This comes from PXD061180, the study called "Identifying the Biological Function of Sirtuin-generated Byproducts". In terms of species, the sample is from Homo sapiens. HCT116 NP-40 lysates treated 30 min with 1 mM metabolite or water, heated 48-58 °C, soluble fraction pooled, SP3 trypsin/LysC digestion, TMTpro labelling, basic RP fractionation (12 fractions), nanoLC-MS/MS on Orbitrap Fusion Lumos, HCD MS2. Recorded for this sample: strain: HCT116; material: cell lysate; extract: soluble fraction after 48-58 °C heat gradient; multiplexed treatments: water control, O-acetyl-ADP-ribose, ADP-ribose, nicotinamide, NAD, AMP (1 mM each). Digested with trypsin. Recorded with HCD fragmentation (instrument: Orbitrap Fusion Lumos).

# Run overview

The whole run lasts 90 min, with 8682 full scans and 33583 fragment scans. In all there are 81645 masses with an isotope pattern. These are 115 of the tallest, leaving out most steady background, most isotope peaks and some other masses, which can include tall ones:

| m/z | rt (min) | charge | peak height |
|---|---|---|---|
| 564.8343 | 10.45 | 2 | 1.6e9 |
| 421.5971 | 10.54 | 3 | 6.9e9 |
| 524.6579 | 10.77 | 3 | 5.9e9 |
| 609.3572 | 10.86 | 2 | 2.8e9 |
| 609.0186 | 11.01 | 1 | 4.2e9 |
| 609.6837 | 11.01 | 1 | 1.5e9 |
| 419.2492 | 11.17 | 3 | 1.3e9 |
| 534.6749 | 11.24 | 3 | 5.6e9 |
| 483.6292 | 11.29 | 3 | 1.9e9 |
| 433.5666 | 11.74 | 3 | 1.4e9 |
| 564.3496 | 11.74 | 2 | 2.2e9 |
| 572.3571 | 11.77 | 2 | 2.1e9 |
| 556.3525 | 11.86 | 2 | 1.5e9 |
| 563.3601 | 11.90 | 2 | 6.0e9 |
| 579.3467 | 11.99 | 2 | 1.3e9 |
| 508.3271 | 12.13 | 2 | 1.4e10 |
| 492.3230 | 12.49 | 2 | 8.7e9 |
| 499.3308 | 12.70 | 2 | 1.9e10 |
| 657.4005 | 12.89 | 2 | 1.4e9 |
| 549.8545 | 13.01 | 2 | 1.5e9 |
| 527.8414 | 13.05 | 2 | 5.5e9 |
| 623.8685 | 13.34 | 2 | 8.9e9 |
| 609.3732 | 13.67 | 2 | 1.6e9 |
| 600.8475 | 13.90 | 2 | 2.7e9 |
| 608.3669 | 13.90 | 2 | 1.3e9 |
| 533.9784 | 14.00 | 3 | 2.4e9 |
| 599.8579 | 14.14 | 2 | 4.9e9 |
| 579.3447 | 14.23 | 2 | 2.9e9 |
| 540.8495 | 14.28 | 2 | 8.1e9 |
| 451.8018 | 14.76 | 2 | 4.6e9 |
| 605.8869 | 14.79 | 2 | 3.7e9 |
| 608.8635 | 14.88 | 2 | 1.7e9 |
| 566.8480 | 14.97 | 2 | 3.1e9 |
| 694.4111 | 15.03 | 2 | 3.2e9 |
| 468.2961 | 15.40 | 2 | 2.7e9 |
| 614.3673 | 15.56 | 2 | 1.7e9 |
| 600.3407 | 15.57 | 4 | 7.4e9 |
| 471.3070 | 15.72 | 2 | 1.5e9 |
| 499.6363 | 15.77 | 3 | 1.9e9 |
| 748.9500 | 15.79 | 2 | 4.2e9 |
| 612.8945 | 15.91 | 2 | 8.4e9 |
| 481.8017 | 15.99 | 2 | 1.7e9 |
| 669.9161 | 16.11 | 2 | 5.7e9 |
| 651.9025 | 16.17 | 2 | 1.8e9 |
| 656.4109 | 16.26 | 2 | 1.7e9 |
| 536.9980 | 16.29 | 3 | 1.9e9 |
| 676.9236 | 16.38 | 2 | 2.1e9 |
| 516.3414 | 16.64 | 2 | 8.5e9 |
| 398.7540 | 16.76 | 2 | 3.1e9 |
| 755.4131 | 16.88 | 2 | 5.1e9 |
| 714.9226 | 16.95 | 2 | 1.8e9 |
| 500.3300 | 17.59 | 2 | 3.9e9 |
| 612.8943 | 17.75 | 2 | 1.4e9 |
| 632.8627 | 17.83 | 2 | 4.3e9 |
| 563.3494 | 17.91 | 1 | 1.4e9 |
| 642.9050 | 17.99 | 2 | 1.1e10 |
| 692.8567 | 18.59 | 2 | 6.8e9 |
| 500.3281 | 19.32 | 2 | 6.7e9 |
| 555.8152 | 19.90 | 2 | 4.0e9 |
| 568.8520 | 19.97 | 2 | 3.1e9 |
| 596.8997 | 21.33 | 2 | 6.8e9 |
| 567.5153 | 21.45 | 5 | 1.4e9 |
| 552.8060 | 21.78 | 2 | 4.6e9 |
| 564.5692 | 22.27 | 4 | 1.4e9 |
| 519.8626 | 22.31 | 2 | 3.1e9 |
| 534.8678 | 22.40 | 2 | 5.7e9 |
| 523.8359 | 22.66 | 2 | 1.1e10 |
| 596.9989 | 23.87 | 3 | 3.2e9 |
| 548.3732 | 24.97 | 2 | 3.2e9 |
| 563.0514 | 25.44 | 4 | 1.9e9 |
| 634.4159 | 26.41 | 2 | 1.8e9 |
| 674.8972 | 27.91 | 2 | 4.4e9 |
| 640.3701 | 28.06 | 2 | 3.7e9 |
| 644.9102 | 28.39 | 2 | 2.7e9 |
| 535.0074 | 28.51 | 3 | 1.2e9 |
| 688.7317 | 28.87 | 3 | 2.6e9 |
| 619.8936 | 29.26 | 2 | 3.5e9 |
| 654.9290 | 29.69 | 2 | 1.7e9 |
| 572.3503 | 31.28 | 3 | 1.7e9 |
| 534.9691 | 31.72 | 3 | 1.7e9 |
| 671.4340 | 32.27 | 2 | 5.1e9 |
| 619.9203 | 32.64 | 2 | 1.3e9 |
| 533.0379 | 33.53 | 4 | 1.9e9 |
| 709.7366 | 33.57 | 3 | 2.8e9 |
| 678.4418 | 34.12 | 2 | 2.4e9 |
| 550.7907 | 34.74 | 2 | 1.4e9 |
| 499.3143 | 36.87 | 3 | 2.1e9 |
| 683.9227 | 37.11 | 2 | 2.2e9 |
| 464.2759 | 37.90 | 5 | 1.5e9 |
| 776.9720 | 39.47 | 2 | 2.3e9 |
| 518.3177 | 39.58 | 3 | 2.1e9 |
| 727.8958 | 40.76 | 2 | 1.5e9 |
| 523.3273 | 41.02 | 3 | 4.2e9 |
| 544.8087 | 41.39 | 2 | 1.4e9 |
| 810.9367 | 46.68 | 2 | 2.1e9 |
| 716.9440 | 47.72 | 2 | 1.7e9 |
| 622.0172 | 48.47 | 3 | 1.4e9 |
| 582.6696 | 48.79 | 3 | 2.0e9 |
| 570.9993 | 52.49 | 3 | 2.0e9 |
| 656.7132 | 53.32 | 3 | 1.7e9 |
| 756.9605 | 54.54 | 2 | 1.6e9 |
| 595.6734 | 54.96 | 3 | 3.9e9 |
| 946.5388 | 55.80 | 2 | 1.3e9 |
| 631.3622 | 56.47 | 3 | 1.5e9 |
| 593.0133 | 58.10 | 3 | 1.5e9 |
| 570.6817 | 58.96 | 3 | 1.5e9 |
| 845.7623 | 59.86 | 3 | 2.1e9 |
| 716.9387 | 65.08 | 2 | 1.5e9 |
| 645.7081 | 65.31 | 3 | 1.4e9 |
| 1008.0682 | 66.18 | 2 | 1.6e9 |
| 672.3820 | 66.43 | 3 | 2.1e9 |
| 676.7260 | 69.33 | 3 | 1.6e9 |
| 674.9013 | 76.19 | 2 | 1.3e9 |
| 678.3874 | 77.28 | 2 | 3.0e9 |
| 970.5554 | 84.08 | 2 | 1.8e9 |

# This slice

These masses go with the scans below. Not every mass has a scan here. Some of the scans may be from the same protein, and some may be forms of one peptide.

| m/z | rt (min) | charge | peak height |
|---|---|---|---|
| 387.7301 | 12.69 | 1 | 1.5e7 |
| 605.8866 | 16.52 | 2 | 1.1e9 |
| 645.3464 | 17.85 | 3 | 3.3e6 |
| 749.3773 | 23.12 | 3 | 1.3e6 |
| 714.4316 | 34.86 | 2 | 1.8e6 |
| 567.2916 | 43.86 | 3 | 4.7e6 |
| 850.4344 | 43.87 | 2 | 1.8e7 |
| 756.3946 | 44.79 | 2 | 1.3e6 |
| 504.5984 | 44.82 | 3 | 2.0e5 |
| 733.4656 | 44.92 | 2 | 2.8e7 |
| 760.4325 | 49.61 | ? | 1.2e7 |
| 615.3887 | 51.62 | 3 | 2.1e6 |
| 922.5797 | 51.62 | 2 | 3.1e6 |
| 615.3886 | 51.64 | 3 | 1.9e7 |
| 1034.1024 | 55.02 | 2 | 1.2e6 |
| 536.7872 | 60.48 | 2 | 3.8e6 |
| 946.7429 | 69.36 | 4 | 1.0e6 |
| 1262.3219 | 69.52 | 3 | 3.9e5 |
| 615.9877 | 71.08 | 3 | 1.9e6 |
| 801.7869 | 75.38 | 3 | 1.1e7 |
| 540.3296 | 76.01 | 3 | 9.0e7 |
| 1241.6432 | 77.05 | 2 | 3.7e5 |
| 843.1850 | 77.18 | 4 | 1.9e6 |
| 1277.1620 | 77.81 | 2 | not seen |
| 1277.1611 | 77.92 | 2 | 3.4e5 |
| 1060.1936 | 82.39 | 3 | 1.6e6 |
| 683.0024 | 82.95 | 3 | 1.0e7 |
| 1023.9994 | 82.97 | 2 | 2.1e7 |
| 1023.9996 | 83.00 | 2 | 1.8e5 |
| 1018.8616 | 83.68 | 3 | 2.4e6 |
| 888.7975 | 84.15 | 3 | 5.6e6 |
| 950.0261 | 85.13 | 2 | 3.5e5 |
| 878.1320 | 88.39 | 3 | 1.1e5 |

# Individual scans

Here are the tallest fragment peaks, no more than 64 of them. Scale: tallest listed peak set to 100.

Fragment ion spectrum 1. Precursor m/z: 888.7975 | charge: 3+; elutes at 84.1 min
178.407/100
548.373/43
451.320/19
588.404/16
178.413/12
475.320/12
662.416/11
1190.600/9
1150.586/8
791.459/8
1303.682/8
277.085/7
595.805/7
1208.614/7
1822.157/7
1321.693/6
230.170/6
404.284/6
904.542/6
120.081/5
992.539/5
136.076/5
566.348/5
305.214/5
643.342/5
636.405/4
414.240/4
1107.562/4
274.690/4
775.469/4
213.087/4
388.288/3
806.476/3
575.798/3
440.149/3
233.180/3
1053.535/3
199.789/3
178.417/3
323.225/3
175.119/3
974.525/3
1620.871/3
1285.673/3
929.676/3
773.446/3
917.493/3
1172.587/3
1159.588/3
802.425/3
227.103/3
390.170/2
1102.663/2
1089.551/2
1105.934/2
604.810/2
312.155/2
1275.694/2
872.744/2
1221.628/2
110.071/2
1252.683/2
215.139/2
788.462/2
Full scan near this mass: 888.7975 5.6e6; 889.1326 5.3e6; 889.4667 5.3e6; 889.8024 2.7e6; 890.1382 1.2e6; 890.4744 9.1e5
Leading candidate: [TMTpro]-GIIW[Dioxidation]GEDTLM[Oxidation]EYLENPK[TMTpro]
P(correct): 90%
From: Cytochrome c (CYCS, P99999)
What each peak is: y2+ 548.373, y1+ 451.320, b3+ 588.404, b2+ 475.320, y3+ 662.416, b8-H2O+ 1190.600, y4+ 791.459, b9-H2O+ 1303.682, b8+ 1208.614, b9+ 1321.693, y5+ 904.542, b6+ 992.539, imm(Y) 136.076, intact tag 305.214, b7+ 1107.562, y2++ 274.690, b4+ 806.476, internal M[Oxidation]EY 440.149, b6-H2O+ 974.525, y4-H2O+ 773.446, internal LM[Oxidation]E 390.170, b7-H2O+ 1089.551, b4-H2O+ 788.462

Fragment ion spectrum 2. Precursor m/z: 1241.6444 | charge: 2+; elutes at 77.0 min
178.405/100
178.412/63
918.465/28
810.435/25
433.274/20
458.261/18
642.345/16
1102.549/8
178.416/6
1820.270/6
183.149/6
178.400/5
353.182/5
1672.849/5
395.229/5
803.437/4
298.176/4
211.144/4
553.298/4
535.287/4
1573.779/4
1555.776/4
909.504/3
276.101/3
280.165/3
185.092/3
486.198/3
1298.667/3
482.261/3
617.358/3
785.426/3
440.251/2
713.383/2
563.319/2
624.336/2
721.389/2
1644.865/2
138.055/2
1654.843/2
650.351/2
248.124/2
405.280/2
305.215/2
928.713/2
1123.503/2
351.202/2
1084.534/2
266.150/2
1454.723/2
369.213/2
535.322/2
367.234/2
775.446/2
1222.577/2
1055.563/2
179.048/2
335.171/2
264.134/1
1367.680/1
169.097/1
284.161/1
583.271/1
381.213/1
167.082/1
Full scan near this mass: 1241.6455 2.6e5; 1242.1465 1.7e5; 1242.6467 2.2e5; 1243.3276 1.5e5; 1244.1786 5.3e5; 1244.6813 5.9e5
Leading candidate: [TMTpro]-QPSWDPSPVSSTVPAPSPLSAA
P(correct): 99%
From: Reticulon-4 (RTN4, Q9NQC3)
What each peak is: b5+ 918.465, y9+ 810.435, b1+ 433.274, y5+ 458.261, y7+ 642.345, b7+ 1102.549, internal PAPS 353.182, b13+ 1672.849, internal PSPL 395.229, b4+ 803.437, internal TVP 298.176, internal PSPLSA 553.298, b12+ 1573.779, b12-H2O+ 1555.776, y10+ 909.504, internal TVP-H2O 280.165, internal PSWD 486.198, b9+ 1298.667, internal PSPLS 482.261, b3+ 617.358, b4-H2O+ 785.426, y5-H2O+ 440.251, y8+ 713.383, internal PAPSPL 563.319, y7-H2O+ 624.336, a13+ 1644.865, b13-H2O+ 1654.843, y3+ 248.124, a1+ 405.280, intact tag 305.215, b7-H2O+ 1084.534, internal PAP 266.150, b11-H2O+ 1454.723, internal TVPA 369.213, a4+ 775.446, b10-H2O+ 1367.680, internal SPV 284.161, internal PSPV 381.213

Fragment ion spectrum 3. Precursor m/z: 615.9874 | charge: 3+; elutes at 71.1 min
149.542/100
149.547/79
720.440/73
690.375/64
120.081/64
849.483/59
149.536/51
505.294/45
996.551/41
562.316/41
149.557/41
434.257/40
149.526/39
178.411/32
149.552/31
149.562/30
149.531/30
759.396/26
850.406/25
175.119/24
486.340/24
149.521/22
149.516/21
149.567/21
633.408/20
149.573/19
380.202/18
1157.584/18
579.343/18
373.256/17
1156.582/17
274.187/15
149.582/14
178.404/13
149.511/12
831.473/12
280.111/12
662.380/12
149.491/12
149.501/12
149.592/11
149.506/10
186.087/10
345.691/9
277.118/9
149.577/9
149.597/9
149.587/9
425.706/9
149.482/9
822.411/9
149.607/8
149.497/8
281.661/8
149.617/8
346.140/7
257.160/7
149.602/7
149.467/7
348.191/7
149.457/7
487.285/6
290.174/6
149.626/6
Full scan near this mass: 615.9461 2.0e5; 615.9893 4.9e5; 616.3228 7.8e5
Leading candidate: [TMTpro]-EAGQC[Carbamidomethyl]FESFLVVR
P(correct): 99%
From: Helicase MOV-10 (MOV10, Q9HCE1)
What each peak is: y6+ 720.440, b4+ 690.375, imm(F) 120.081, y7+ 849.483, b2+ 505.294, y8+ 996.551, b3+ 562.316, b1+ 434.257, b5+ 850.406, y1+ 175.119, y4+ 486.340, y5+ 633.408, y9+ iso1 1157.584, y3+ 373.256, y9+ 1156.582, y2+ 274.187, y7-H2O+ 831.473, a4+ 662.380, internal GQ 186.087, internal FE 277.118, a5+ 822.411, y2-NH3+ 257.160, internal SFL 348.191, b2-H2O+ 487.285

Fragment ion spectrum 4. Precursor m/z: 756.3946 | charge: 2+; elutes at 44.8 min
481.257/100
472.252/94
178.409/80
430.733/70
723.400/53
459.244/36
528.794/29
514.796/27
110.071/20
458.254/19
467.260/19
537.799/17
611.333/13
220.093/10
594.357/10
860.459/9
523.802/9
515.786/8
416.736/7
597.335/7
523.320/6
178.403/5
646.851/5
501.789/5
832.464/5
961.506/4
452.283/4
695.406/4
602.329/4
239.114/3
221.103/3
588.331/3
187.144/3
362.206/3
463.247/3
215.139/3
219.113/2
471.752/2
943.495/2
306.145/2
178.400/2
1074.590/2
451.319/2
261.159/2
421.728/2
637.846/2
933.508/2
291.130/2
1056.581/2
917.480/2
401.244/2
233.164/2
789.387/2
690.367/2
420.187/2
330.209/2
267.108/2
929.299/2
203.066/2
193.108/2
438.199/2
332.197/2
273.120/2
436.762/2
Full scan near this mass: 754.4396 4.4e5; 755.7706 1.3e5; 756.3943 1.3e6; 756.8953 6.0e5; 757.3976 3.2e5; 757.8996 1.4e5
Leading candidate: [TMTpro]-FAAEHTIFASN
P(correct): 99%
From: Hydroxyacyl-coenzyme A dehydrogenase, mitochondrial (HADH, Q16836)
What each peak is: b6++ 481.257, b6-H2O++ 472.252, b5++ 430.733, b4+ 723.400, b7-H2O++ 528.794, imm(H) 110.071, b7++ 537.799, b8++ 611.333, y2+ 220.093, b3+ 594.357, b5+ 860.459, b2+ 523.320, b9++ 646.851, a5+ 832.464, b6+ 961.506, b1+ 452.283, a4+ 695.406, b8-H2O++ 602.329, internal HT 239.114, internal HT-H2O 221.103, internal TI-CO 187.144, internal TIF 362.206, internal TI 215.139, internal FA 219.113, b6-H2O+ 943.495, internal FAS 306.145, b7+ 1074.590, internal IF 261.159, b5-H2O++ 421.728, b9-H2O++ 637.846, a6+ 933.508, y3+ 291.130, b7-H2O+ 1056.581, internal IF-CO 233.164, y7+ 789.387, b10++ 690.367, y4-H2O+ 420.187, internal EH 267.108, y2-NH3+ 203.066, y4+ 438.199, internal IFA 332.197, y3-H2O+ 273.120

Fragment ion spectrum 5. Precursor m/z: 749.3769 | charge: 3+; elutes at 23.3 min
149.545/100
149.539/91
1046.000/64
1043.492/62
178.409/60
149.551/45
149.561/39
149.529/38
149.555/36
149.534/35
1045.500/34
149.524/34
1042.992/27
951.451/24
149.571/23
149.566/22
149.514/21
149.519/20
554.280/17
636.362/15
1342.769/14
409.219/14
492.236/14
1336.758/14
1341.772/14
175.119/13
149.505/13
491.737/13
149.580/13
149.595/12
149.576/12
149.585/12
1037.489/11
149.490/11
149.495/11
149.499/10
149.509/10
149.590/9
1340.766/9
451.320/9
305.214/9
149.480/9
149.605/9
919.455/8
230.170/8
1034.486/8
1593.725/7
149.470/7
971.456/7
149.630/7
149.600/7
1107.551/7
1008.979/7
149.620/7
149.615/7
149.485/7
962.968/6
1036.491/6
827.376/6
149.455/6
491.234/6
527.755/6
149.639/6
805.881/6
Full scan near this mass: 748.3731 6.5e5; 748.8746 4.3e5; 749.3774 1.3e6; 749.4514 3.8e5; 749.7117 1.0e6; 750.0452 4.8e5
Leading candidate: [TMTpro]-PSFPYQDRPSTQESFR
P(correct): 85%
Next best: anything else (15%)
From: Inactive tyrosine-protein kinase PRAG1 (PRAG1, Q86YV5)
What each peak is: y8+ 951.451, y9++ 554.280, b3+ 636.362, y3+ 409.219, y1+ 175.119, intact tag 305.214, b13++ 919.455, y13-NH3+ 1593.725, y9+ 1107.551, b14++ 962.968, y13++ 805.881

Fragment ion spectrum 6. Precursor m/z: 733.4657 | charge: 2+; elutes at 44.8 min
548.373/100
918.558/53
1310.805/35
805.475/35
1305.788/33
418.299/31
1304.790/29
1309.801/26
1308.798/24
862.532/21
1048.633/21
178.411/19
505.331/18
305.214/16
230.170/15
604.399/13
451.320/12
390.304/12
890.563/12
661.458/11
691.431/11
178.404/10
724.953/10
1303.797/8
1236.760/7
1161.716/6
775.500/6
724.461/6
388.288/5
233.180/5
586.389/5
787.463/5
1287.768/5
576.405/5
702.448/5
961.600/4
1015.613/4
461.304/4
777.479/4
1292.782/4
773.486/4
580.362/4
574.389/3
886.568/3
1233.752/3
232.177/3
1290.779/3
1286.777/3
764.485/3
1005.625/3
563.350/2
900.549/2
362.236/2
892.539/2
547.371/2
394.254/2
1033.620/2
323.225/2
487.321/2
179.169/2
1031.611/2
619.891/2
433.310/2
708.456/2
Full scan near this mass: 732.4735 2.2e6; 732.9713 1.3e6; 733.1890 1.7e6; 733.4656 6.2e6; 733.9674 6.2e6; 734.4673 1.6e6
Leading candidate: [TMTpro]-ISVSNLPK[TMTpro]
P(correct): 99%
From: Acidic leucine-rich nuclear phosphoprotein 32 family member B (ANP32B, Q92688)
What each peak is: y2+ 548.373, b6+ 918.558, b5+ 805.475, b1+ 418.299, y5+ 862.532, y7+ 1048.633, b2+ 505.331, intact tag 305.214, b3+ 604.399, y1+ 451.320, a1+ 390.304, a6+ 890.563, y3+ 661.458, b4+ 691.431, precursor-NH3++ 724.953, y4+ 775.500, precursor-H2O++ 724.461, b3-H2O+ 586.389, b5-H2O+ 787.463, a3+ 576.405, y6+ 961.600, b7+ 1015.613, a5+ 777.479, b6-H2O+ 900.549, b2-H2O+ 487.321, y7-NH3+ 1031.611, y1-H2O+ 433.310

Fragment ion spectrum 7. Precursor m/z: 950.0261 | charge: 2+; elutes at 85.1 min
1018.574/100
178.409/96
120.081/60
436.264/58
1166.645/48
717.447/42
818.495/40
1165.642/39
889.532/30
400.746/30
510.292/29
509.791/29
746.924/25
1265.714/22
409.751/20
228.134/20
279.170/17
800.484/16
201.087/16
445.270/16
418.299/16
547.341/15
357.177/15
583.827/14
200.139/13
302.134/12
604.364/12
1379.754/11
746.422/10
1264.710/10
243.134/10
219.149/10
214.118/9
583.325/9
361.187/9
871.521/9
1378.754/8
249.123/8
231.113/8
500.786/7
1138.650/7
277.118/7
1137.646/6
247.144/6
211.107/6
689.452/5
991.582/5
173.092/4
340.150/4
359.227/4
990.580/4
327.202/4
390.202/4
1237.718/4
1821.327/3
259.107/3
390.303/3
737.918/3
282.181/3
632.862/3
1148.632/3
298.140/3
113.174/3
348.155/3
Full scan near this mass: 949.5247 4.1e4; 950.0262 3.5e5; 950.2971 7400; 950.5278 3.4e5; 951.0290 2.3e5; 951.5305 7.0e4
Leading candidate: [TMTpro]-IEGLTAEFVNLEFL
P(correct): 99%
From: Acidic leucine-rich nuclear phosphoprotein 32 family member B (ANP32B, Q92688)
What each peak is: b7+ 1018.574, imm(F) 120.081, b8+ iso1 1166.645, b4+ 717.447, b5+ 818.495, b8+ 1165.642, b6+ 889.532, y2+ 279.170, b5-H2O+ 800.484, b1+ 418.299, b2+ 547.341, internal NLE 357.177, internal TAE 302.134, b3+ 604.364, b10+ iso1 1379.754, b9+ 1264.710, internal FVN 361.187, b6-H2O+ 871.521, b10+ 1378.754, a8+ iso1 1138.650, a8+ 1137.646, a4+ 689.452, a7+ 990.580, internal VNL 327.202, y3-H2O+ 390.202, a1+ 390.303, internal AEF 348.155

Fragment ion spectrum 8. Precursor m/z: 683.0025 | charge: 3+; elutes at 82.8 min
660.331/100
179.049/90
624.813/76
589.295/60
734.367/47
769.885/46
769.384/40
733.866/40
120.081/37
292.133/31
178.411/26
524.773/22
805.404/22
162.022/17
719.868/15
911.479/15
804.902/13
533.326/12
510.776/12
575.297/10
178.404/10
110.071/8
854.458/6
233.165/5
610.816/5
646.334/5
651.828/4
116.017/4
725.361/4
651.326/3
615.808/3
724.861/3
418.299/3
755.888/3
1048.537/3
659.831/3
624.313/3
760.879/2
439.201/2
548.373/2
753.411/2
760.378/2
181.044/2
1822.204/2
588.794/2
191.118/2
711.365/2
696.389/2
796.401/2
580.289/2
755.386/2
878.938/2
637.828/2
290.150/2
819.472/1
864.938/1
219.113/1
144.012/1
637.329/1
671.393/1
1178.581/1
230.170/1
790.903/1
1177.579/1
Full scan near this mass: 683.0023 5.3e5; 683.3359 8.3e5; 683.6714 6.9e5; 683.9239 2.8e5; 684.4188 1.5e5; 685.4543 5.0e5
Leading candidate: [TMTpro]-IDYGTGHEAAFAAFLC[Carbamidomethyl]
P(correct): 99%
From: Serine/threonine-protein phosphatase 2A activator (PTPA, Q15257)
What each peak is: b10++ 660.331, y1+ 179.049, b9++ 624.813, b8++ 589.295, b11++ iso1 734.367, b12++ iso1 769.885, b12++ 769.384, b11++ 733.866, imm(F) 120.081, y2+ 292.133, b7++ 524.773, b13++ iso1 805.404, b6+ 911.479, b13++ 804.902, b2+ 533.326, imm(H) 110.071, b5+ 854.458, b10-H2O++ iso1 651.828, b11-H2O++ iso1 725.361, b10-H2O++ 651.326, b9-H2O++ 615.808, b11-H2O++ 724.861, b1+ 418.299, b7+ 1048.537, b12-H2O++ iso1 760.879, y3+ 439.201, b4+ 753.411, b12-H2O++ 760.378, internal AF-CO 191.118, b3+ 696.389, b8-H2O++ 580.289, internal AAF 290.150, internal AF 219.113, b8+ iso1 1178.581, b8+ 1177.579

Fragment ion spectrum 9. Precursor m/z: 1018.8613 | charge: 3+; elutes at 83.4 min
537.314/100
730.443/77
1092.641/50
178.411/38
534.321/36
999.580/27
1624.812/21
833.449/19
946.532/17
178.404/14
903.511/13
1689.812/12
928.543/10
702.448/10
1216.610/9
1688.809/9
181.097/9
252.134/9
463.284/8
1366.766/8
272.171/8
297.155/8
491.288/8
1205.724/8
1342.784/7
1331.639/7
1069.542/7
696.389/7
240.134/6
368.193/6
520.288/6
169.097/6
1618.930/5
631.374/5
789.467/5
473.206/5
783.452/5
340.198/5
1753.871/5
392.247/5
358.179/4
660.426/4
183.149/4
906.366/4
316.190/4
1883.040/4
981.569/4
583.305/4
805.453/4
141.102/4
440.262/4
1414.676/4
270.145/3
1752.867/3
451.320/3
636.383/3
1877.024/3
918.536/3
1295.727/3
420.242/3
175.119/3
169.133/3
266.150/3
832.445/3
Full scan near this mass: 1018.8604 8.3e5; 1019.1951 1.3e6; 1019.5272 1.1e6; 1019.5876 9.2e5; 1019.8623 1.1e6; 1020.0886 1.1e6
Leading candidate: [TMTpro]-SAAPVPTAPAAGAPLM[Oxidation]DFGNDFVPPAPR
P(correct): 98%
From: Reticulon-4 (RTN4, Q9NQC3)
What each peak is: y5+ 537.314, b5+ 730.443, b3+ 534.321, b8+ 999.580, y15-CH4SO+ 1624.812, y15+ iso1 1689.812, b7+ 928.543, a5+ 702.448, y11+ 1216.610, y15+ 1688.809, internal PTA-H2O 252.134, b2+ 463.284, b13+ 1366.766, y2+ 272.171, internal PAAG 297.155, y12+ 1331.639, y10+ 1069.542, internal AAP 240.134, internal PAAGA 368.193, y5-NH3+ 520.288, internal AP 169.097, b4+ 631.374, internal PLM[Oxidation]D 473.206, y7+ 783.452, y17-CH4SO+ iso1 1753.871, b1+ 392.247, internal PLM[Oxidation] 358.179, b8-H2O+ 981.569, internal AP-CO 141.102, y4+ 440.262, y13-CH4SO+ 1414.676, internal PTA 270.145, y17-CH4SO+ 1752.867, y6+ 636.383, b12+ 1295.727, y1+ 175.119, internal PPA 266.150

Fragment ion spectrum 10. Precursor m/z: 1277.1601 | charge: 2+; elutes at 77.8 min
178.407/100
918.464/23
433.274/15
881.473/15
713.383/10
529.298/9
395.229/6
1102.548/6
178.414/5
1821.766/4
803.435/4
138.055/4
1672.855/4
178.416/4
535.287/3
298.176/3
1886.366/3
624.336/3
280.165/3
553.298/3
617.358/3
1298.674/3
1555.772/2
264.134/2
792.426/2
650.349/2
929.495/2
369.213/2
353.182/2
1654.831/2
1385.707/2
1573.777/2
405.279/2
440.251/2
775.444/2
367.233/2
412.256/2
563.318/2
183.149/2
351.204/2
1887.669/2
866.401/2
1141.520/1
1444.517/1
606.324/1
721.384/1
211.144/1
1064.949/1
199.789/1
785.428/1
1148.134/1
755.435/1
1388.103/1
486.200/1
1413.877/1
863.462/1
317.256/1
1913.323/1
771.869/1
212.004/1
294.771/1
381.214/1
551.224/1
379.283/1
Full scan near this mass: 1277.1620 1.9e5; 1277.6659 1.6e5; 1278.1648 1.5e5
Relative to scan 2, this peptide measures about 71.03 Da heavier. The peaks in common include scan 2's b1+, b3+, b4+, b5+, b7+, b9+, b12+ and b13+. Shifted by that mass: scan 2's y5+ to 529.298 (y6+ here), y7+ to 713.383 (y8+ here), y9+ to 881.473 (y10+ here).
Leading candidate: [TMTpro]-QPSWDPSPVSSTVPAPSPLSAAA
P(correct): 99%
From: Reticulon-4 (RTN4, Q9NQC3)
What each peak is: b5+ 918.464, b1+ 433.274, y10+ 881.473, y8+ 713.383, y6+ 529.298, internal PSPL 395.229, b7+ 1102.548, b4+ 803.435, b13+ 1672.855, internal TVP 298.176, internal TVP-H2O 280.165, internal PSPLSA 553.298, b3+ 617.358, b9+ 1298.674, b12-H2O+ 1555.772, internal TVPA 369.213, internal PAPS 353.182, b13-H2O+ 1654.831, b10+ 1385.707, b12+ 1573.777, a1+ 405.279, internal PLSAA 440.251, a4+ 775.444, internal PAPSPL 563.318, b4-H2O+ 785.428, internal PSWD 486.200, y10-H2O+ 863.462, internal PSPV 381.214

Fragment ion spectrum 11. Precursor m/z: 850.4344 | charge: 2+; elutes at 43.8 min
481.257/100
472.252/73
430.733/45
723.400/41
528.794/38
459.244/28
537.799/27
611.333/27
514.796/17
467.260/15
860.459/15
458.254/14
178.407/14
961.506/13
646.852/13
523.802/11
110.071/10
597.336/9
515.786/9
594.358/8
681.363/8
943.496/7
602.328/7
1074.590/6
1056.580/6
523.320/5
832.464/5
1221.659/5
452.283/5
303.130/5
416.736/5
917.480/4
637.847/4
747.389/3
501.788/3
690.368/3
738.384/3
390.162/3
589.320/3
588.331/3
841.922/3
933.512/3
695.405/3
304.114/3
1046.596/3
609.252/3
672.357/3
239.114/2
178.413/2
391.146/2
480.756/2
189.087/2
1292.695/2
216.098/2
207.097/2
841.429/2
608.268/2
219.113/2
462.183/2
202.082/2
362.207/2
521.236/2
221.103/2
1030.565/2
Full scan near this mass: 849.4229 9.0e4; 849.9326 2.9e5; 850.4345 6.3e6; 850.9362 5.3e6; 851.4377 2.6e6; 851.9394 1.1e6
Against scan 4, the neutral mass is about 188.08 Da heavier. The peaks in common include scan 4's b5+, b6+, b6++, b7+, b7++, b8++, b9++ and b10++.
Leading candidate: [TMTpro]-FAAEHTIFASNTS
P(correct): 99%
From: Hydroxyacyl-coenzyme A dehydrogenase, mitochondrial (HADH, Q16836)
What each peak is: b6++ 481.257, b6-H2O++ 472.252, b4+ 723.400, b7-H2O++ 528.794, b7++ 537.799, b8++ 611.333, b5+ 860.459, b6+ 961.506, b9++ 646.852, imm(H) 110.071, b3+ 594.358, b10-H2O++ 681.363, b6-H2O+ 943.496, b8-H2O++ 602.328, b7+ 1074.590, b7-H2O+ 1056.580, b2+ 523.320, a5+ 832.464, b8+ 1221.659, b1+ 452.283, y3-H2O+ 303.130, b9-H2O++ 637.847, b11++ 747.389, b10++ 690.368, b11-H2O++ 738.384, y4-H2O+ 390.162, precursor-NH3++ 841.922, a6+ 933.512, a4+ 695.405, y3-NH3+ 304.114, a7+ 1046.596, y6-NH3+ 609.252, internal HT 239.114, y4-NH3+ 391.146, y2-H2O+ 189.087, b9+ 1292.695, internal NT 216.098, y2+ 207.097, precursor-H2O++ 841.429, y6-H2O+ 608.268, internal FA 219.113, y5-NH3+ 462.183, internal SN 202.082, internal TIF 362.207, internal HT-H2O 221.103

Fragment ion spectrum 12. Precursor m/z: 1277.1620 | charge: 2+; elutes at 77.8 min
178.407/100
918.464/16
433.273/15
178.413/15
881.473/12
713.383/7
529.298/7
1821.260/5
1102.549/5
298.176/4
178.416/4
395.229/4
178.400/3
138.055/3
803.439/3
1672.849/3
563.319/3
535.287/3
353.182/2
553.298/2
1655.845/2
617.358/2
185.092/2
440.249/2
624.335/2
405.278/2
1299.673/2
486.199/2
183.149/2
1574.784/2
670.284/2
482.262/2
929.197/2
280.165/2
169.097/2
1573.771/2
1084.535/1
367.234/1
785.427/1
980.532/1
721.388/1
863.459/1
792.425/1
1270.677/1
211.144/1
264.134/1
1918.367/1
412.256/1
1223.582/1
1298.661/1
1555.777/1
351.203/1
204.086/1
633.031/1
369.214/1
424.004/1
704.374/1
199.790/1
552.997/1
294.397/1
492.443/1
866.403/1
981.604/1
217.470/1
The same precursor as scan 10 and at about the same time. Shared peaks include scan 10's b5+, b7+, b9+, b12+, b13+, y6+, y8+ and y10+.
Leading candidate: [TMTpro]-QPSWDPSPVSSTVPAPSPLSAAA
P(correct): 90%
From: Reticulon-4 (RTN4, Q9NQC3)
What each peak is: b5+ 918.464, b1+ 433.273, y10+ 881.473, y8+ 713.383, y6+ 529.298, b7+ 1102.549, internal TVP 298.176, internal PSPL 395.229, b4+ 803.439, b13+ 1672.849, internal PAPSPL 563.319, internal PAPS 353.182, internal PSPLSA 553.298, b3+ 617.358, internal PLSAA 440.249, a1+ 405.278, internal PSWD 486.199, b12+ iso1 1574.784, internal PSWDPS 670.284, internal PSPLS 482.262, internal TVP-H2O 280.165, b12+ 1573.771, b7-H2O+ 1084.535, b4-H2O+ 785.427, y10-H2O+ 863.459, a9+ 1270.677, b9+ 1298.661, b12-H2O+ 1555.777, internal TVPA 369.214

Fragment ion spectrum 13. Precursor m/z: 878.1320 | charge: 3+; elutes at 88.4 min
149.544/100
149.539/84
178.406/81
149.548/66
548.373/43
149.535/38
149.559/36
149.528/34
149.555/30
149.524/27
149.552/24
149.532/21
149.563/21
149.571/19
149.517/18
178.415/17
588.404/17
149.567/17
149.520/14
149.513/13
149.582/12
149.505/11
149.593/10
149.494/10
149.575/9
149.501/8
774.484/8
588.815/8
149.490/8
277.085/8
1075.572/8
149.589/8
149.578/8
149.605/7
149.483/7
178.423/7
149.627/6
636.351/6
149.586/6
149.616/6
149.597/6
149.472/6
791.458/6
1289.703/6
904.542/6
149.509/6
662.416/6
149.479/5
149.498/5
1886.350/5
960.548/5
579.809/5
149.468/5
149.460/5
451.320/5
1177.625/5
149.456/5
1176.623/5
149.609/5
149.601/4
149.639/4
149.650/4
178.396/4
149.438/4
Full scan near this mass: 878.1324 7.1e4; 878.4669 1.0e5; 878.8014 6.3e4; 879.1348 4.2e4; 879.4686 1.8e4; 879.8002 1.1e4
Compared with scan 1, the neutral mass is about 32.00 Da lighter. Shared peaks include scan 1's b3+, y1+, y2+, y3+, y4+ and y5+. Moved by the same mass: scan 1's b4+ to 774.484, b6+ to 960.548, b7+ to 1075.572, b8+ to 1176.623, b9+ to 1289.703.
Leading candidate: [TMTpro]-GIIWGEDTLM[Oxidation]EYLENPK[TMTpro]
P(correct): 90%
From: Cytochrome c (CYCS, P99999)
What each peak is: y2+ 548.373, b3+ 588.404, b4+ 774.484, b7+ 1075.572, y4+ 791.458, b9+ 1289.703, y5+ 904.542, y3+ 662.416, b6+ 960.548, y1+ 451.320, b8+ iso1 1177.625, b8+ 1176.623

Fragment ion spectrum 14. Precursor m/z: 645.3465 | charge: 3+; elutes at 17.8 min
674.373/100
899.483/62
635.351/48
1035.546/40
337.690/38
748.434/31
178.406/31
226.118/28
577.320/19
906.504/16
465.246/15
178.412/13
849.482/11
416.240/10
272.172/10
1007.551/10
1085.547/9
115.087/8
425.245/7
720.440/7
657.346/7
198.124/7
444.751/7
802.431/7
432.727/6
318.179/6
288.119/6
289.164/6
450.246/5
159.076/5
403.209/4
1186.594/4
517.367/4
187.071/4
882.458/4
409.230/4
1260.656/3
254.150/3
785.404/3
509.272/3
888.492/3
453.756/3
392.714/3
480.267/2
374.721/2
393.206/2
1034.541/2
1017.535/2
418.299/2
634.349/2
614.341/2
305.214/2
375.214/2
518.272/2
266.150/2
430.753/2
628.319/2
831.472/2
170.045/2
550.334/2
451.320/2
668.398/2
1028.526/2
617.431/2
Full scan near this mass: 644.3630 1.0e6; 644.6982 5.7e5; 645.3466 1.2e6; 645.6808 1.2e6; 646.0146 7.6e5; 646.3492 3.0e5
Leading candidate: [TMTpro]-C[Carbamidomethyl]LGLTGEPQPPAHPR
P(correct): 99%
From: Inactive tyrosine-protein kinase PRAG1 (PRAG1, Q86YV5)
What each peak is: y6+ 674.373, y8+ 899.483, b3+ 635.351, b7+ 1035.546, y6++ 337.690, b4+ 748.434, internal PQ 226.118, y5+ 577.320, b6+ 906.504, b1+ 465.246, b5+ 849.482, y2+ 272.172, a7+ 1007.551, y10+ 1085.547, a4+ 720.440, y6-NH3+ 657.346, internal PQ-CO 198.124, y7+ 802.431, internal TGE 288.119, y5++ 289.164, y8++ 450.246, internal TG 159.076, internal PPAH 403.209, y11+ 1186.594, internal GE 187.071, y8-NH3+ 882.458, y3+ 409.230, b9+ 1260.656, y7-NH3+ 785.404, b6-H2O+ 888.492, y4+ 480.267, y7-NH3++ 393.206, b7-H2O+ 1017.535, intact tag 305.214, internal PPA 266.150, internal PQPPAH 628.319, b5-H2O+ 831.472, a2+ 550.334, y9+ 1028.526

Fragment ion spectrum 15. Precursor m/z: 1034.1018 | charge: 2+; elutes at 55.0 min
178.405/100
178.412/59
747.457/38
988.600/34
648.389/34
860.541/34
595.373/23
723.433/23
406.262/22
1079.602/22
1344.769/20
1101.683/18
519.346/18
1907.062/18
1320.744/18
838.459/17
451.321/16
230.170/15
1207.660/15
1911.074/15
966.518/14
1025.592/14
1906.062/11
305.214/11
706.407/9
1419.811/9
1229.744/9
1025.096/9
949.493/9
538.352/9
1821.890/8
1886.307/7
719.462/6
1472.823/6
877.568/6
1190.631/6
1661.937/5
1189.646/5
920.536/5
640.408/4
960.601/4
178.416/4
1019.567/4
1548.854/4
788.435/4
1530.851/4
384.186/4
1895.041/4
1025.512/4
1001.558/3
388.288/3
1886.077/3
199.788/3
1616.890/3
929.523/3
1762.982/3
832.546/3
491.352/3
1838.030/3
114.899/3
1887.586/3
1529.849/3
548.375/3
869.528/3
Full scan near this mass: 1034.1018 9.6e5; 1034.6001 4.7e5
Leading candidate: [TMTpro]-TIEVLQLQDQGSK[TMTpro]
P(correct): 99%
From: Large ribosomal subunit protein mL48 (MRPL48, Q96GC5)
What each peak is: b4+ 747.457, b6+ 988.600, b3+ 648.389, b5+ 860.541, y3+ 595.373, y4+ 723.433, b1+ 406.262, y7+ 1079.602, b9+ 1344.769, b7+ 1101.683, b2+ 519.346, y9+ 1320.744, y5+ 838.459, y1+ 451.321, y8+ 1207.660, y6+ 966.518, precursor-NH3++ 1025.592, intact tag 305.214, y4-NH3+ 706.407, y10+ 1419.811, b8+ 1229.744, precursor-H2O++ 1025.096, y6-NH3+ 949.493, y2+ 538.352, a4+ 719.462, b10+ 1472.823, y8-NH3+ 1190.631, y12+ 1661.937, y8-H2O+ 1189.646, a6+ 960.601, y11+ 1548.854, y11-H2O+ 1530.851, b12+ 1616.890, a5+ 832.546, a2+ 491.352, b11+ 1529.849

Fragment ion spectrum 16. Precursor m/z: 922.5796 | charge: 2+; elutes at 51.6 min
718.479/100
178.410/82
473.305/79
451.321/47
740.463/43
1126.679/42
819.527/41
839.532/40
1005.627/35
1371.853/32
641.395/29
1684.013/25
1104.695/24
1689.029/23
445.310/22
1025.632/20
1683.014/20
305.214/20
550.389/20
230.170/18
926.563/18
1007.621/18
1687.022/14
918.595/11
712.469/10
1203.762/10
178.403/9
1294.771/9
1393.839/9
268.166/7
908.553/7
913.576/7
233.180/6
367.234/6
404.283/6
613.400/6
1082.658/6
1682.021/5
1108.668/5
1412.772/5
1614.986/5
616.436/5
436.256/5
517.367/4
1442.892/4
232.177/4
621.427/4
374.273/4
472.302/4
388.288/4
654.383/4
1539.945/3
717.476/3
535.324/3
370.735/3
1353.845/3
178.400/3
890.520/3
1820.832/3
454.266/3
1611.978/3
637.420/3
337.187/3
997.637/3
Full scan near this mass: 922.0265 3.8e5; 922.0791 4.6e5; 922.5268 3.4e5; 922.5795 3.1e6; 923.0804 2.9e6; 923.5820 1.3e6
Leading candidate: [TMTpro]-PAPAVVSVTPAVK[TMTpro]
P(correct): 99%
From: Integrator complex subunit 12 (INTS12, Q96CB8)
What each peak is: y4+ 718.479, b2+ 473.305, y1+ 451.321, b5+ 740.463, b9+ 1126.679, y5+ 819.527, b6+ 839.532, y7+ 1005.627, y11+ 1371.853, b4+ 641.395, y8+ 1104.695, a2+ 445.310, b8+ 1025.632, intact tag 305.214, y2+ 550.389, b7+ 926.563, b8-H2O+ 1007.621, y6+ 918.595, a5+ 712.469, y9+ 1203.762, b11+ 1294.771, b12+ 1393.839, internal PAV 268.166, b7-H2O+ 908.553, precursor-H2O++ 913.576, internal PAVV 367.234, a4+ 613.400, b9-H2O+ 1108.668, y12+ 1442.892, y3+ 621.427, a1+ 374.273, y11-H2O+ 1353.845, internal PAVVS 454.266, a8+ 997.637

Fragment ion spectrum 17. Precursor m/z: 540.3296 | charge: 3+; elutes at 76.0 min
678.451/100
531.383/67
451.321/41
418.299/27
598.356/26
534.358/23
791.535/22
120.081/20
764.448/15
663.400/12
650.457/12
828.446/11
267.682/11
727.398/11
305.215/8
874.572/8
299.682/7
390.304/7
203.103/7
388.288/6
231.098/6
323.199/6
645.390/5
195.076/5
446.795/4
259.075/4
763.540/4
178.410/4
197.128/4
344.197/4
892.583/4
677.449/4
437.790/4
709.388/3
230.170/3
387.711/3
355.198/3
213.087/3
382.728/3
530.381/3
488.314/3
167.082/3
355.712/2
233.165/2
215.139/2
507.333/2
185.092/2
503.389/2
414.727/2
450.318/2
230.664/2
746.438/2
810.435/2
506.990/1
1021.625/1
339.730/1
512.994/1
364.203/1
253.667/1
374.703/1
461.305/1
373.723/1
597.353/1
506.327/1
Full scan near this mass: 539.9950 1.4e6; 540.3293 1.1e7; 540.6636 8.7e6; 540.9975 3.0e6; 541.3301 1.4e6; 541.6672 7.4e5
Leading candidate: [TMTpro]-ILFITEM[Oxidation]K[TMTpro]
P(correct): 99%
From: Serine/threonine-protein phosphatase 2A activator (PTPA, Q15257)
What each peak is: b3+ 678.451, b2+ 531.383, y1+ 451.321, b1+ 418.299, y2+ 598.356, y2-CH4SO+ 534.358, b4+ 791.535, imm(F) 120.081, y4-CH4SO+ 764.448, y3-CH4SO+ 663.400, a3+ 650.457, y4+ 828.446, y2-CH4SO++ 267.682, y3+ 727.398, intact tag 305.215, b5-H2O+ 874.572, y2++ 299.682, a1+ 390.304, internal TE-CO 203.103, internal TE 231.098, a4+ 763.540, internal IT-H2O 197.128, b5+ 892.583, y3-H2O+ 709.388, y3-H2O++ 355.198, internal TE-H2O 213.087, y4-CH4SO++ 382.728, internal IT 215.139, a2+ 503.389, y4++ 414.727, y4-H2O+ 810.435, b6+ 1021.625, y3++ 364.203

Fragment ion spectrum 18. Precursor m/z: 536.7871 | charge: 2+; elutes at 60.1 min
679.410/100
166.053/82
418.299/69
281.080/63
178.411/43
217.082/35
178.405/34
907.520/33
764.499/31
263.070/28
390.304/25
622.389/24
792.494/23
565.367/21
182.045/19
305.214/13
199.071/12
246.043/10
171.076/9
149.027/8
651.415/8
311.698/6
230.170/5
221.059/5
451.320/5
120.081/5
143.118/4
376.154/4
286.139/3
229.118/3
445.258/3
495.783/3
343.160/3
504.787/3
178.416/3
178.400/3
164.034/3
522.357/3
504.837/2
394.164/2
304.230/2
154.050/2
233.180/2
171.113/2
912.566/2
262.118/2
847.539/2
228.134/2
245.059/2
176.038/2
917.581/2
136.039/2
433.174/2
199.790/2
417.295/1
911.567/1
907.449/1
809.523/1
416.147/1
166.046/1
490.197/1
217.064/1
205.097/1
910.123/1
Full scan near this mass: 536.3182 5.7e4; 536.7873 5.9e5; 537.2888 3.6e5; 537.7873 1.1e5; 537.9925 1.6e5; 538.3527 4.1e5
Leading candidate: [TMTpro]-IFGGLDM[Oxidation]
P(correct): 99%
From: Acidic leucine-rich nuclear phosphoprotein 32 family member B (ANP32B, Q92688)
What each peak is: b4+ 679.410, y1+ 166.053, b1+ 418.299, y2+ 281.080, y2-CH4SO+ 217.082, b6+ 907.520, a5+ 764.499, y2-H2O+ 263.070, a1+ 390.304, b3+ 622.389, b5+ 792.494, b2+ 565.367, intact tag 305.214, a4+ 651.415, imm(F) 120.081, internal GL-CO 143.118, y3-H2O+ 376.154, internal GLD 286.139, internal LD 229.118, internal GGLD 343.160, precursor-CH4SO++ 504.787, y3+ 394.164, internal GL 171.113, internal FGG 262.118, internal GGL 228.134, y4-H2O+ 433.174, y5-H2O+ 490.197, internal FG 205.097

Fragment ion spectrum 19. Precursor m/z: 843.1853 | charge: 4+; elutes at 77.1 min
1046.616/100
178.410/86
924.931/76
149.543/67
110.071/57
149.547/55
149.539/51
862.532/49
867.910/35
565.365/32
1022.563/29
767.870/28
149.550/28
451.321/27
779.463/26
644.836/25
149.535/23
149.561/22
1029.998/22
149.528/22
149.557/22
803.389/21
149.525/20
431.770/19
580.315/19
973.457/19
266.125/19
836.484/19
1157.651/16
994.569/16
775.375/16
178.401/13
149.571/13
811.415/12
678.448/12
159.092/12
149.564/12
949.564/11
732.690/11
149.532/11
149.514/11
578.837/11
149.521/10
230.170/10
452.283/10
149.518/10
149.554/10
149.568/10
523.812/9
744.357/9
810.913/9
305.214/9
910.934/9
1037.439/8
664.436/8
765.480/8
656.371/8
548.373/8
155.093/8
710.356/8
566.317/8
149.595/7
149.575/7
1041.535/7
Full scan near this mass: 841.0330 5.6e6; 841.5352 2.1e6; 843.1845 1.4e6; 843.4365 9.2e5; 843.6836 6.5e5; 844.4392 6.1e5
Leading candidate: [TMTpro]-FIVDGWHEMDAENPLHQPSPSLNK[TMTpro]
P(correct): 99%
From: Hydroxyacyl-coenzyme A dehydrogenase, mitochondrial (HADH, Q16836)
What each peak is: y7+ 1046.616, b13++ 924.931, imm(H) 110.071, y5+ 862.532, b12++ 867.910, b2+ 565.365, b6+ 1022.563, b10++ 767.870, y1+ 451.321, b4+ 779.463, b8++ 644.836, b15++ 1029.998, b11++ 803.389, y5++ 431.770, b7++ 580.315, b14++ 973.457, internal HQ 266.125, b5+ 836.484, y8-NH3+ 1157.651, a6+ 994.569, b17+++ 775.375, y3+ 678.448, imm(W) 159.092, y6+ 949.564, b16+++ 732.690, y8-H2O++ 578.837, b1+ 452.283, y7++ 523.812, intact tag 305.214, b3+ 664.436, y4+ 765.480, y9++ 656.371, b9++ 710.356, y16++ 1041.535

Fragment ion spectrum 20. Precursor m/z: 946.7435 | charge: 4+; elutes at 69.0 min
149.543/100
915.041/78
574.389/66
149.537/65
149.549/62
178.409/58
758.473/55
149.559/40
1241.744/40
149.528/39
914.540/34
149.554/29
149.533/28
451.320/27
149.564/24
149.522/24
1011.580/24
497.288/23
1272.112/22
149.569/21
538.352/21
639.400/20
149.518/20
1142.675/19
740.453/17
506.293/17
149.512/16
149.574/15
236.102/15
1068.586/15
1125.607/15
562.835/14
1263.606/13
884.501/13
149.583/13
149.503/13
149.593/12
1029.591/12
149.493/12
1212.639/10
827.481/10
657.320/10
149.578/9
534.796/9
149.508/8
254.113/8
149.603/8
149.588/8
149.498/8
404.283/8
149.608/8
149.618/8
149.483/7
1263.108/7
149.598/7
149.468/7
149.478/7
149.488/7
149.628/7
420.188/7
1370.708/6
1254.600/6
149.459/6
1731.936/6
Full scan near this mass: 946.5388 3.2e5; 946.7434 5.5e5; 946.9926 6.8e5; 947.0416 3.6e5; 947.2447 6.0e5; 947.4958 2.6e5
Leading candidate: [TMTpro]-VGLPSPSSLVPGSSSQLSGNGNSGTSGPSGSTTSK[TMTpro]
P(correct): 90%
From: Integrator complex subunit 12 (INTS12, Q96CB8)
What each peak is: b3+ 574.389, b5+ 758.473, b10+ 1241.744, y1+ 451.320, b8-H2O+ 1011.580, y25++ 1272.112, y2+ 538.352, y3+ 639.400, b9+ 1142.675, y4+ 740.453, y8+ 1068.586, y9+ 1125.607, y25-NH3++ 1263.606, y6+ 884.501, b8+ 1029.591, y10+ 1212.639, y5+ 827.481, y8++ 534.796, b1+ 404.283, y25-H2O++ 1263.108, y12+ 1370.708

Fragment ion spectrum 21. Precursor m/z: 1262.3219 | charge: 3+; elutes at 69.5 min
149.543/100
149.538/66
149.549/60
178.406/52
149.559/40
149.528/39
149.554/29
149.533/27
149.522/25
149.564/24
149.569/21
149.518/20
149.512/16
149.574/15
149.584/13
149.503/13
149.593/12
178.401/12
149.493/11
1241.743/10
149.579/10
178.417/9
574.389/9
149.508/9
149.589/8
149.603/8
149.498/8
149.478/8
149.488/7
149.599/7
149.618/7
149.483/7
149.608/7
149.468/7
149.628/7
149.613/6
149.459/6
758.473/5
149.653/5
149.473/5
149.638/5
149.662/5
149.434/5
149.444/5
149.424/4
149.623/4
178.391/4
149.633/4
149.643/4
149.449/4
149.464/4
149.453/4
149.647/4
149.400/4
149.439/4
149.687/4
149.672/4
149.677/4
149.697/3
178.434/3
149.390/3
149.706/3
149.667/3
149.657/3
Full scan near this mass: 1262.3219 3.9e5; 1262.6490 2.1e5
Leading candidate: [TMTpro]-VGLPSPSSLVPGSSSQLSGNGNSGTSGPSGSTTSK[TMTpro] with an M+1 precursor
P(correct): 50%
Next best: anything else (50%)
From: Integrator complex subunit 12 (INTS12, Q96CB8), if the peptide is right
What each peak is: b10+ 1241.743, b3+ 574.389, b5+ 758.473

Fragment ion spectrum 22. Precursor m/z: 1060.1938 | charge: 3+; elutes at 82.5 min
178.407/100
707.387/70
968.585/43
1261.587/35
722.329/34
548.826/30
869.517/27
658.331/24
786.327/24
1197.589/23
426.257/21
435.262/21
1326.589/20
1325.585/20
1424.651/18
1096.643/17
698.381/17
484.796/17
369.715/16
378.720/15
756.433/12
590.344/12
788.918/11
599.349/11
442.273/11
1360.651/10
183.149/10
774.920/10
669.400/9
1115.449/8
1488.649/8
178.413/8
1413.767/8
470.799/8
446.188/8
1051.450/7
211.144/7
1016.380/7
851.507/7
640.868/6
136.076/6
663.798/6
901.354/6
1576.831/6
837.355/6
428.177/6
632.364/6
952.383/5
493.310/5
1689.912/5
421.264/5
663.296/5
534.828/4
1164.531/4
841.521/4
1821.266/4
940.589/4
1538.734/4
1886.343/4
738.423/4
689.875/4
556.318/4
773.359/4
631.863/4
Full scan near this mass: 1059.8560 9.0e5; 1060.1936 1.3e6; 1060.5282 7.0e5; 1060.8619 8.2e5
Leading candidate: [TMTpro]-HGGLSLVQTTDFFYPLVEDPYMMGR with an M+1 precursor
P(correct): 90%
From: Selenide, water dikinase 2 (SEPHS2, Q99611)
What each peak is: b11++ 707.387, b7+ 968.585, b8++ 548.826, b6+ 869.517, b6-H2O++ 426.257, b6++ 435.262, b8+ 1096.643, b11-H2O++ 698.381, b7++ 484.796, b5-H2O++ 369.715, b5++ 378.720, b5+ 756.433, b9-H2O++ 590.344, b9++ 599.349, b1+ 442.273, internal PL-CO 183.149, b4+ 669.400, b11+ 1413.767, internal QTTD 446.188, internal PL 211.144, b6-H2O+ 851.507, b10-H2O++ 640.868, imm(Y) 136.076, a6+ 841.521, a7+ 940.589, b5-H2O+ 738.423, b3+ 556.318

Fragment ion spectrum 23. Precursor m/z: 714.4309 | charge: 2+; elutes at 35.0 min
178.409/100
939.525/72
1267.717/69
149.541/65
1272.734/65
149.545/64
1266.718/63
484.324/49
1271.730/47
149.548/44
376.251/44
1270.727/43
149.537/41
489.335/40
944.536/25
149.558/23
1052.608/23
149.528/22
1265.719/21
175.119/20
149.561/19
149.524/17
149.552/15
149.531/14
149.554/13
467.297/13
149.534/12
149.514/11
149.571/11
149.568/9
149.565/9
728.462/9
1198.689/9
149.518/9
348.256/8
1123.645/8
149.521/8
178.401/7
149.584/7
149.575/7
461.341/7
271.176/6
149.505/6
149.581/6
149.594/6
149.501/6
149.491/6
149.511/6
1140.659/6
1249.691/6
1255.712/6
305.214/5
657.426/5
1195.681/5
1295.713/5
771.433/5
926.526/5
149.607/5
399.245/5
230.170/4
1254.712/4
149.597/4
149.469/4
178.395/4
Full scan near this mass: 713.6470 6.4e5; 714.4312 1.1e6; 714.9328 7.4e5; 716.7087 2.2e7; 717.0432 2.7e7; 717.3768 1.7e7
Leading candidate: [TMTpro]-ALPAASEPVIR
P(correct): 99%
From: Reticulon-4 (RTN4, Q9NQC3)
What each peak is: y9+ 939.525, y4+ 484.324, b1+ 376.251, b2+ 489.335, b7+ 944.536, y10+ 1052.608, y1+ 175.119, y4-NH3+ 467.297, b5+ 728.462, a1+ 348.256, a2+ 461.341, y2-NH3+ 271.176, b9+ 1140.659, intact tag 305.214, b4+ 657.426, y7+ 771.433, b7-H2O+ 926.526

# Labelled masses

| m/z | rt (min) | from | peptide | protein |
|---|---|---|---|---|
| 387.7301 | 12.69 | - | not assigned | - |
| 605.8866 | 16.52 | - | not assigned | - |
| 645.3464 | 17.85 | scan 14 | [TMTpro]-C[Carbamidomethyl]LGLTGEPQPPAHPR | PRAG1 |
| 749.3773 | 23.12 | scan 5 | [TMTpro]-PSFPYQDRPSTQESFR | PRAG1 |
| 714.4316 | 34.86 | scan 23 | [TMTpro]-ALPAASEPVIR | RTN4 |
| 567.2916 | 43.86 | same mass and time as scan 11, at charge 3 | [TMTpro]-FAAEHTIFASNTS | HADH |
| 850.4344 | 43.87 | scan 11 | [TMTpro]-FAAEHTIFASNTS | HADH |
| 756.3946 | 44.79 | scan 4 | [TMTpro]-FAAEHTIFASN | HADH |
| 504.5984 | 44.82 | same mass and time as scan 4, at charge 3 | [TMTpro]-FAAEHTIFASN | HADH |
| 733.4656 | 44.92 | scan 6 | [TMTpro]-ISVSNLPK[TMTpro] | ANP32B |
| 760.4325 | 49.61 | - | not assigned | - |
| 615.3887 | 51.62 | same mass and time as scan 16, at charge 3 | [TMTpro]-PAPAVVSVTPAVK[TMTpro] | INTS12 |
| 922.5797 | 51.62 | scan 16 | [TMTpro]-PAPAVVSVTPAVK[TMTpro] | INTS12 |
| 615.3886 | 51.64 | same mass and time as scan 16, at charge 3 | [TMTpro]-PAPAVVSVTPAVK[TMTpro] | INTS12 |
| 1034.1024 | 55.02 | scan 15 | [TMTpro]-TIEVLQLQDQGSK[TMTpro] | MRPL48 |
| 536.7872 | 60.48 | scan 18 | [TMTpro]-IFGGLDM[Oxidation] | ANP32B |
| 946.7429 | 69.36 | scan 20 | [TMTpro]-VGLPSPSSLVPGSSSQLSGNGNSGTSGPSGSTTSK[TMTpro] | INTS12 |
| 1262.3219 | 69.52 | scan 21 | [TMTpro]-VGLPSPSSLVPGSSSQLSGNGNSGTSGPSGSTTSK[TMTpro] with an M+1 precursor (uncertain) | INTS12, if the peptide is right |
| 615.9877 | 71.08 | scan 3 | [TMTpro]-EAGQC[Carbamidomethyl]FESFLVVR | MOV10 |
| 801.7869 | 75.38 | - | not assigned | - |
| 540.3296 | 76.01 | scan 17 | [TMTpro]-ILFITEM[Oxidation]K[TMTpro] | PTPA |
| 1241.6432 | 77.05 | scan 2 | [TMTpro]-QPSWDPSPVSSTVPAPSPLSAA | RTN4 |
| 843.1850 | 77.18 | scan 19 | [TMTpro]-FIVDGWHEMDAENPLHQPSPSLNK[TMTpro] | HADH |
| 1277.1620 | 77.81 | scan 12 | [TMTpro]-QPSWDPSPVSSTVPAPSPLSAAA | RTN4 |
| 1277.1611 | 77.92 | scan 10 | [TMTpro]-QPSWDPSPVSSTVPAPSPLSAAA | RTN4 |
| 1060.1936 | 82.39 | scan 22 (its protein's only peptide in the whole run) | [TMTpro]-HGGLSLVQTTDFFYPLVEDPYMMGR with an M+1 precursor | SEPHS2 (rests on one peptide) |
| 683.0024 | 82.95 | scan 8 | [TMTpro]-IDYGTGHEAAFAAFLC[Carbamidomethyl] | PTPA |
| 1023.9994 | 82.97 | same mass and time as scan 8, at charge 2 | [TMTpro]-IDYGTGHEAAFAAFLC[Carbamidomethyl] | PTPA |
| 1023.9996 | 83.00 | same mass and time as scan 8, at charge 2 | [TMTpro]-IDYGTGHEAAFAAFLC[Carbamidomethyl] | PTPA |
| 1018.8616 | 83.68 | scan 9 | [TMTpro]-SAAPVPTAPAAGAPLM[Oxidation]DFGNDFVPPAPR | RTN4 |
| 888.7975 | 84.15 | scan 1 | [TMTpro]-GIIW[Dioxidation]GEDTLM[Oxidation]EYLENPK[TMTpro] | CYCS |
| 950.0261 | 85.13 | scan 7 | [TMTpro]-IEGLTAEFVNLEFL | ANP32B |
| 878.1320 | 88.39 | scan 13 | [TMTpro]-GIIWGEDTLM[Oxidation]EYLENPK[TMTpro] | CYCS |

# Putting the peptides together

- Scans 2, 9, 10, 12 and 23: 4 peptides of Reticulon-4 (RTN4, Q9NQC3). These scans cover residues 64-91, 105-127 and 191-201 of its 1192 residues.
- Scans 4, 11 and 19: 3 peptides of Hydroxyacyl-coenzyme A dehydrogenase, mitochondrial (HADH, Q16836). These scans cover residues 137-149 and 272-295 of its 314 residues.
- Scans 5 and 14: 2 peptides of Inactive tyrosine-protein kinase PRAG1 (PRAG1, Q86YV5). These scans cover residues 193-208 and 390-404 of its 1406 residues.
- Scans 6, 7 and 18: 3 peptides of Acidic leucine-rich nuclear phosphoprotein 32 family member B (ANP32B, Q92688). These scans cover residues 34-47, 55-62 and 76-82 of its 251 residues.
- Scans 8 and 17: 2 peptides of Serine/threonine-protein phosphatase 2A activator (PTPA, Q15257). These scans cover residues 184-199 and 292-299 of its 358 residues.
- Scans 16 and 20: 2 peptides of Integrator complex subunit 12 (INTS12, Q96CB8). These scans cover residues 230-242 and 385-419 of its 462 residues. Scan 21 may belong here too.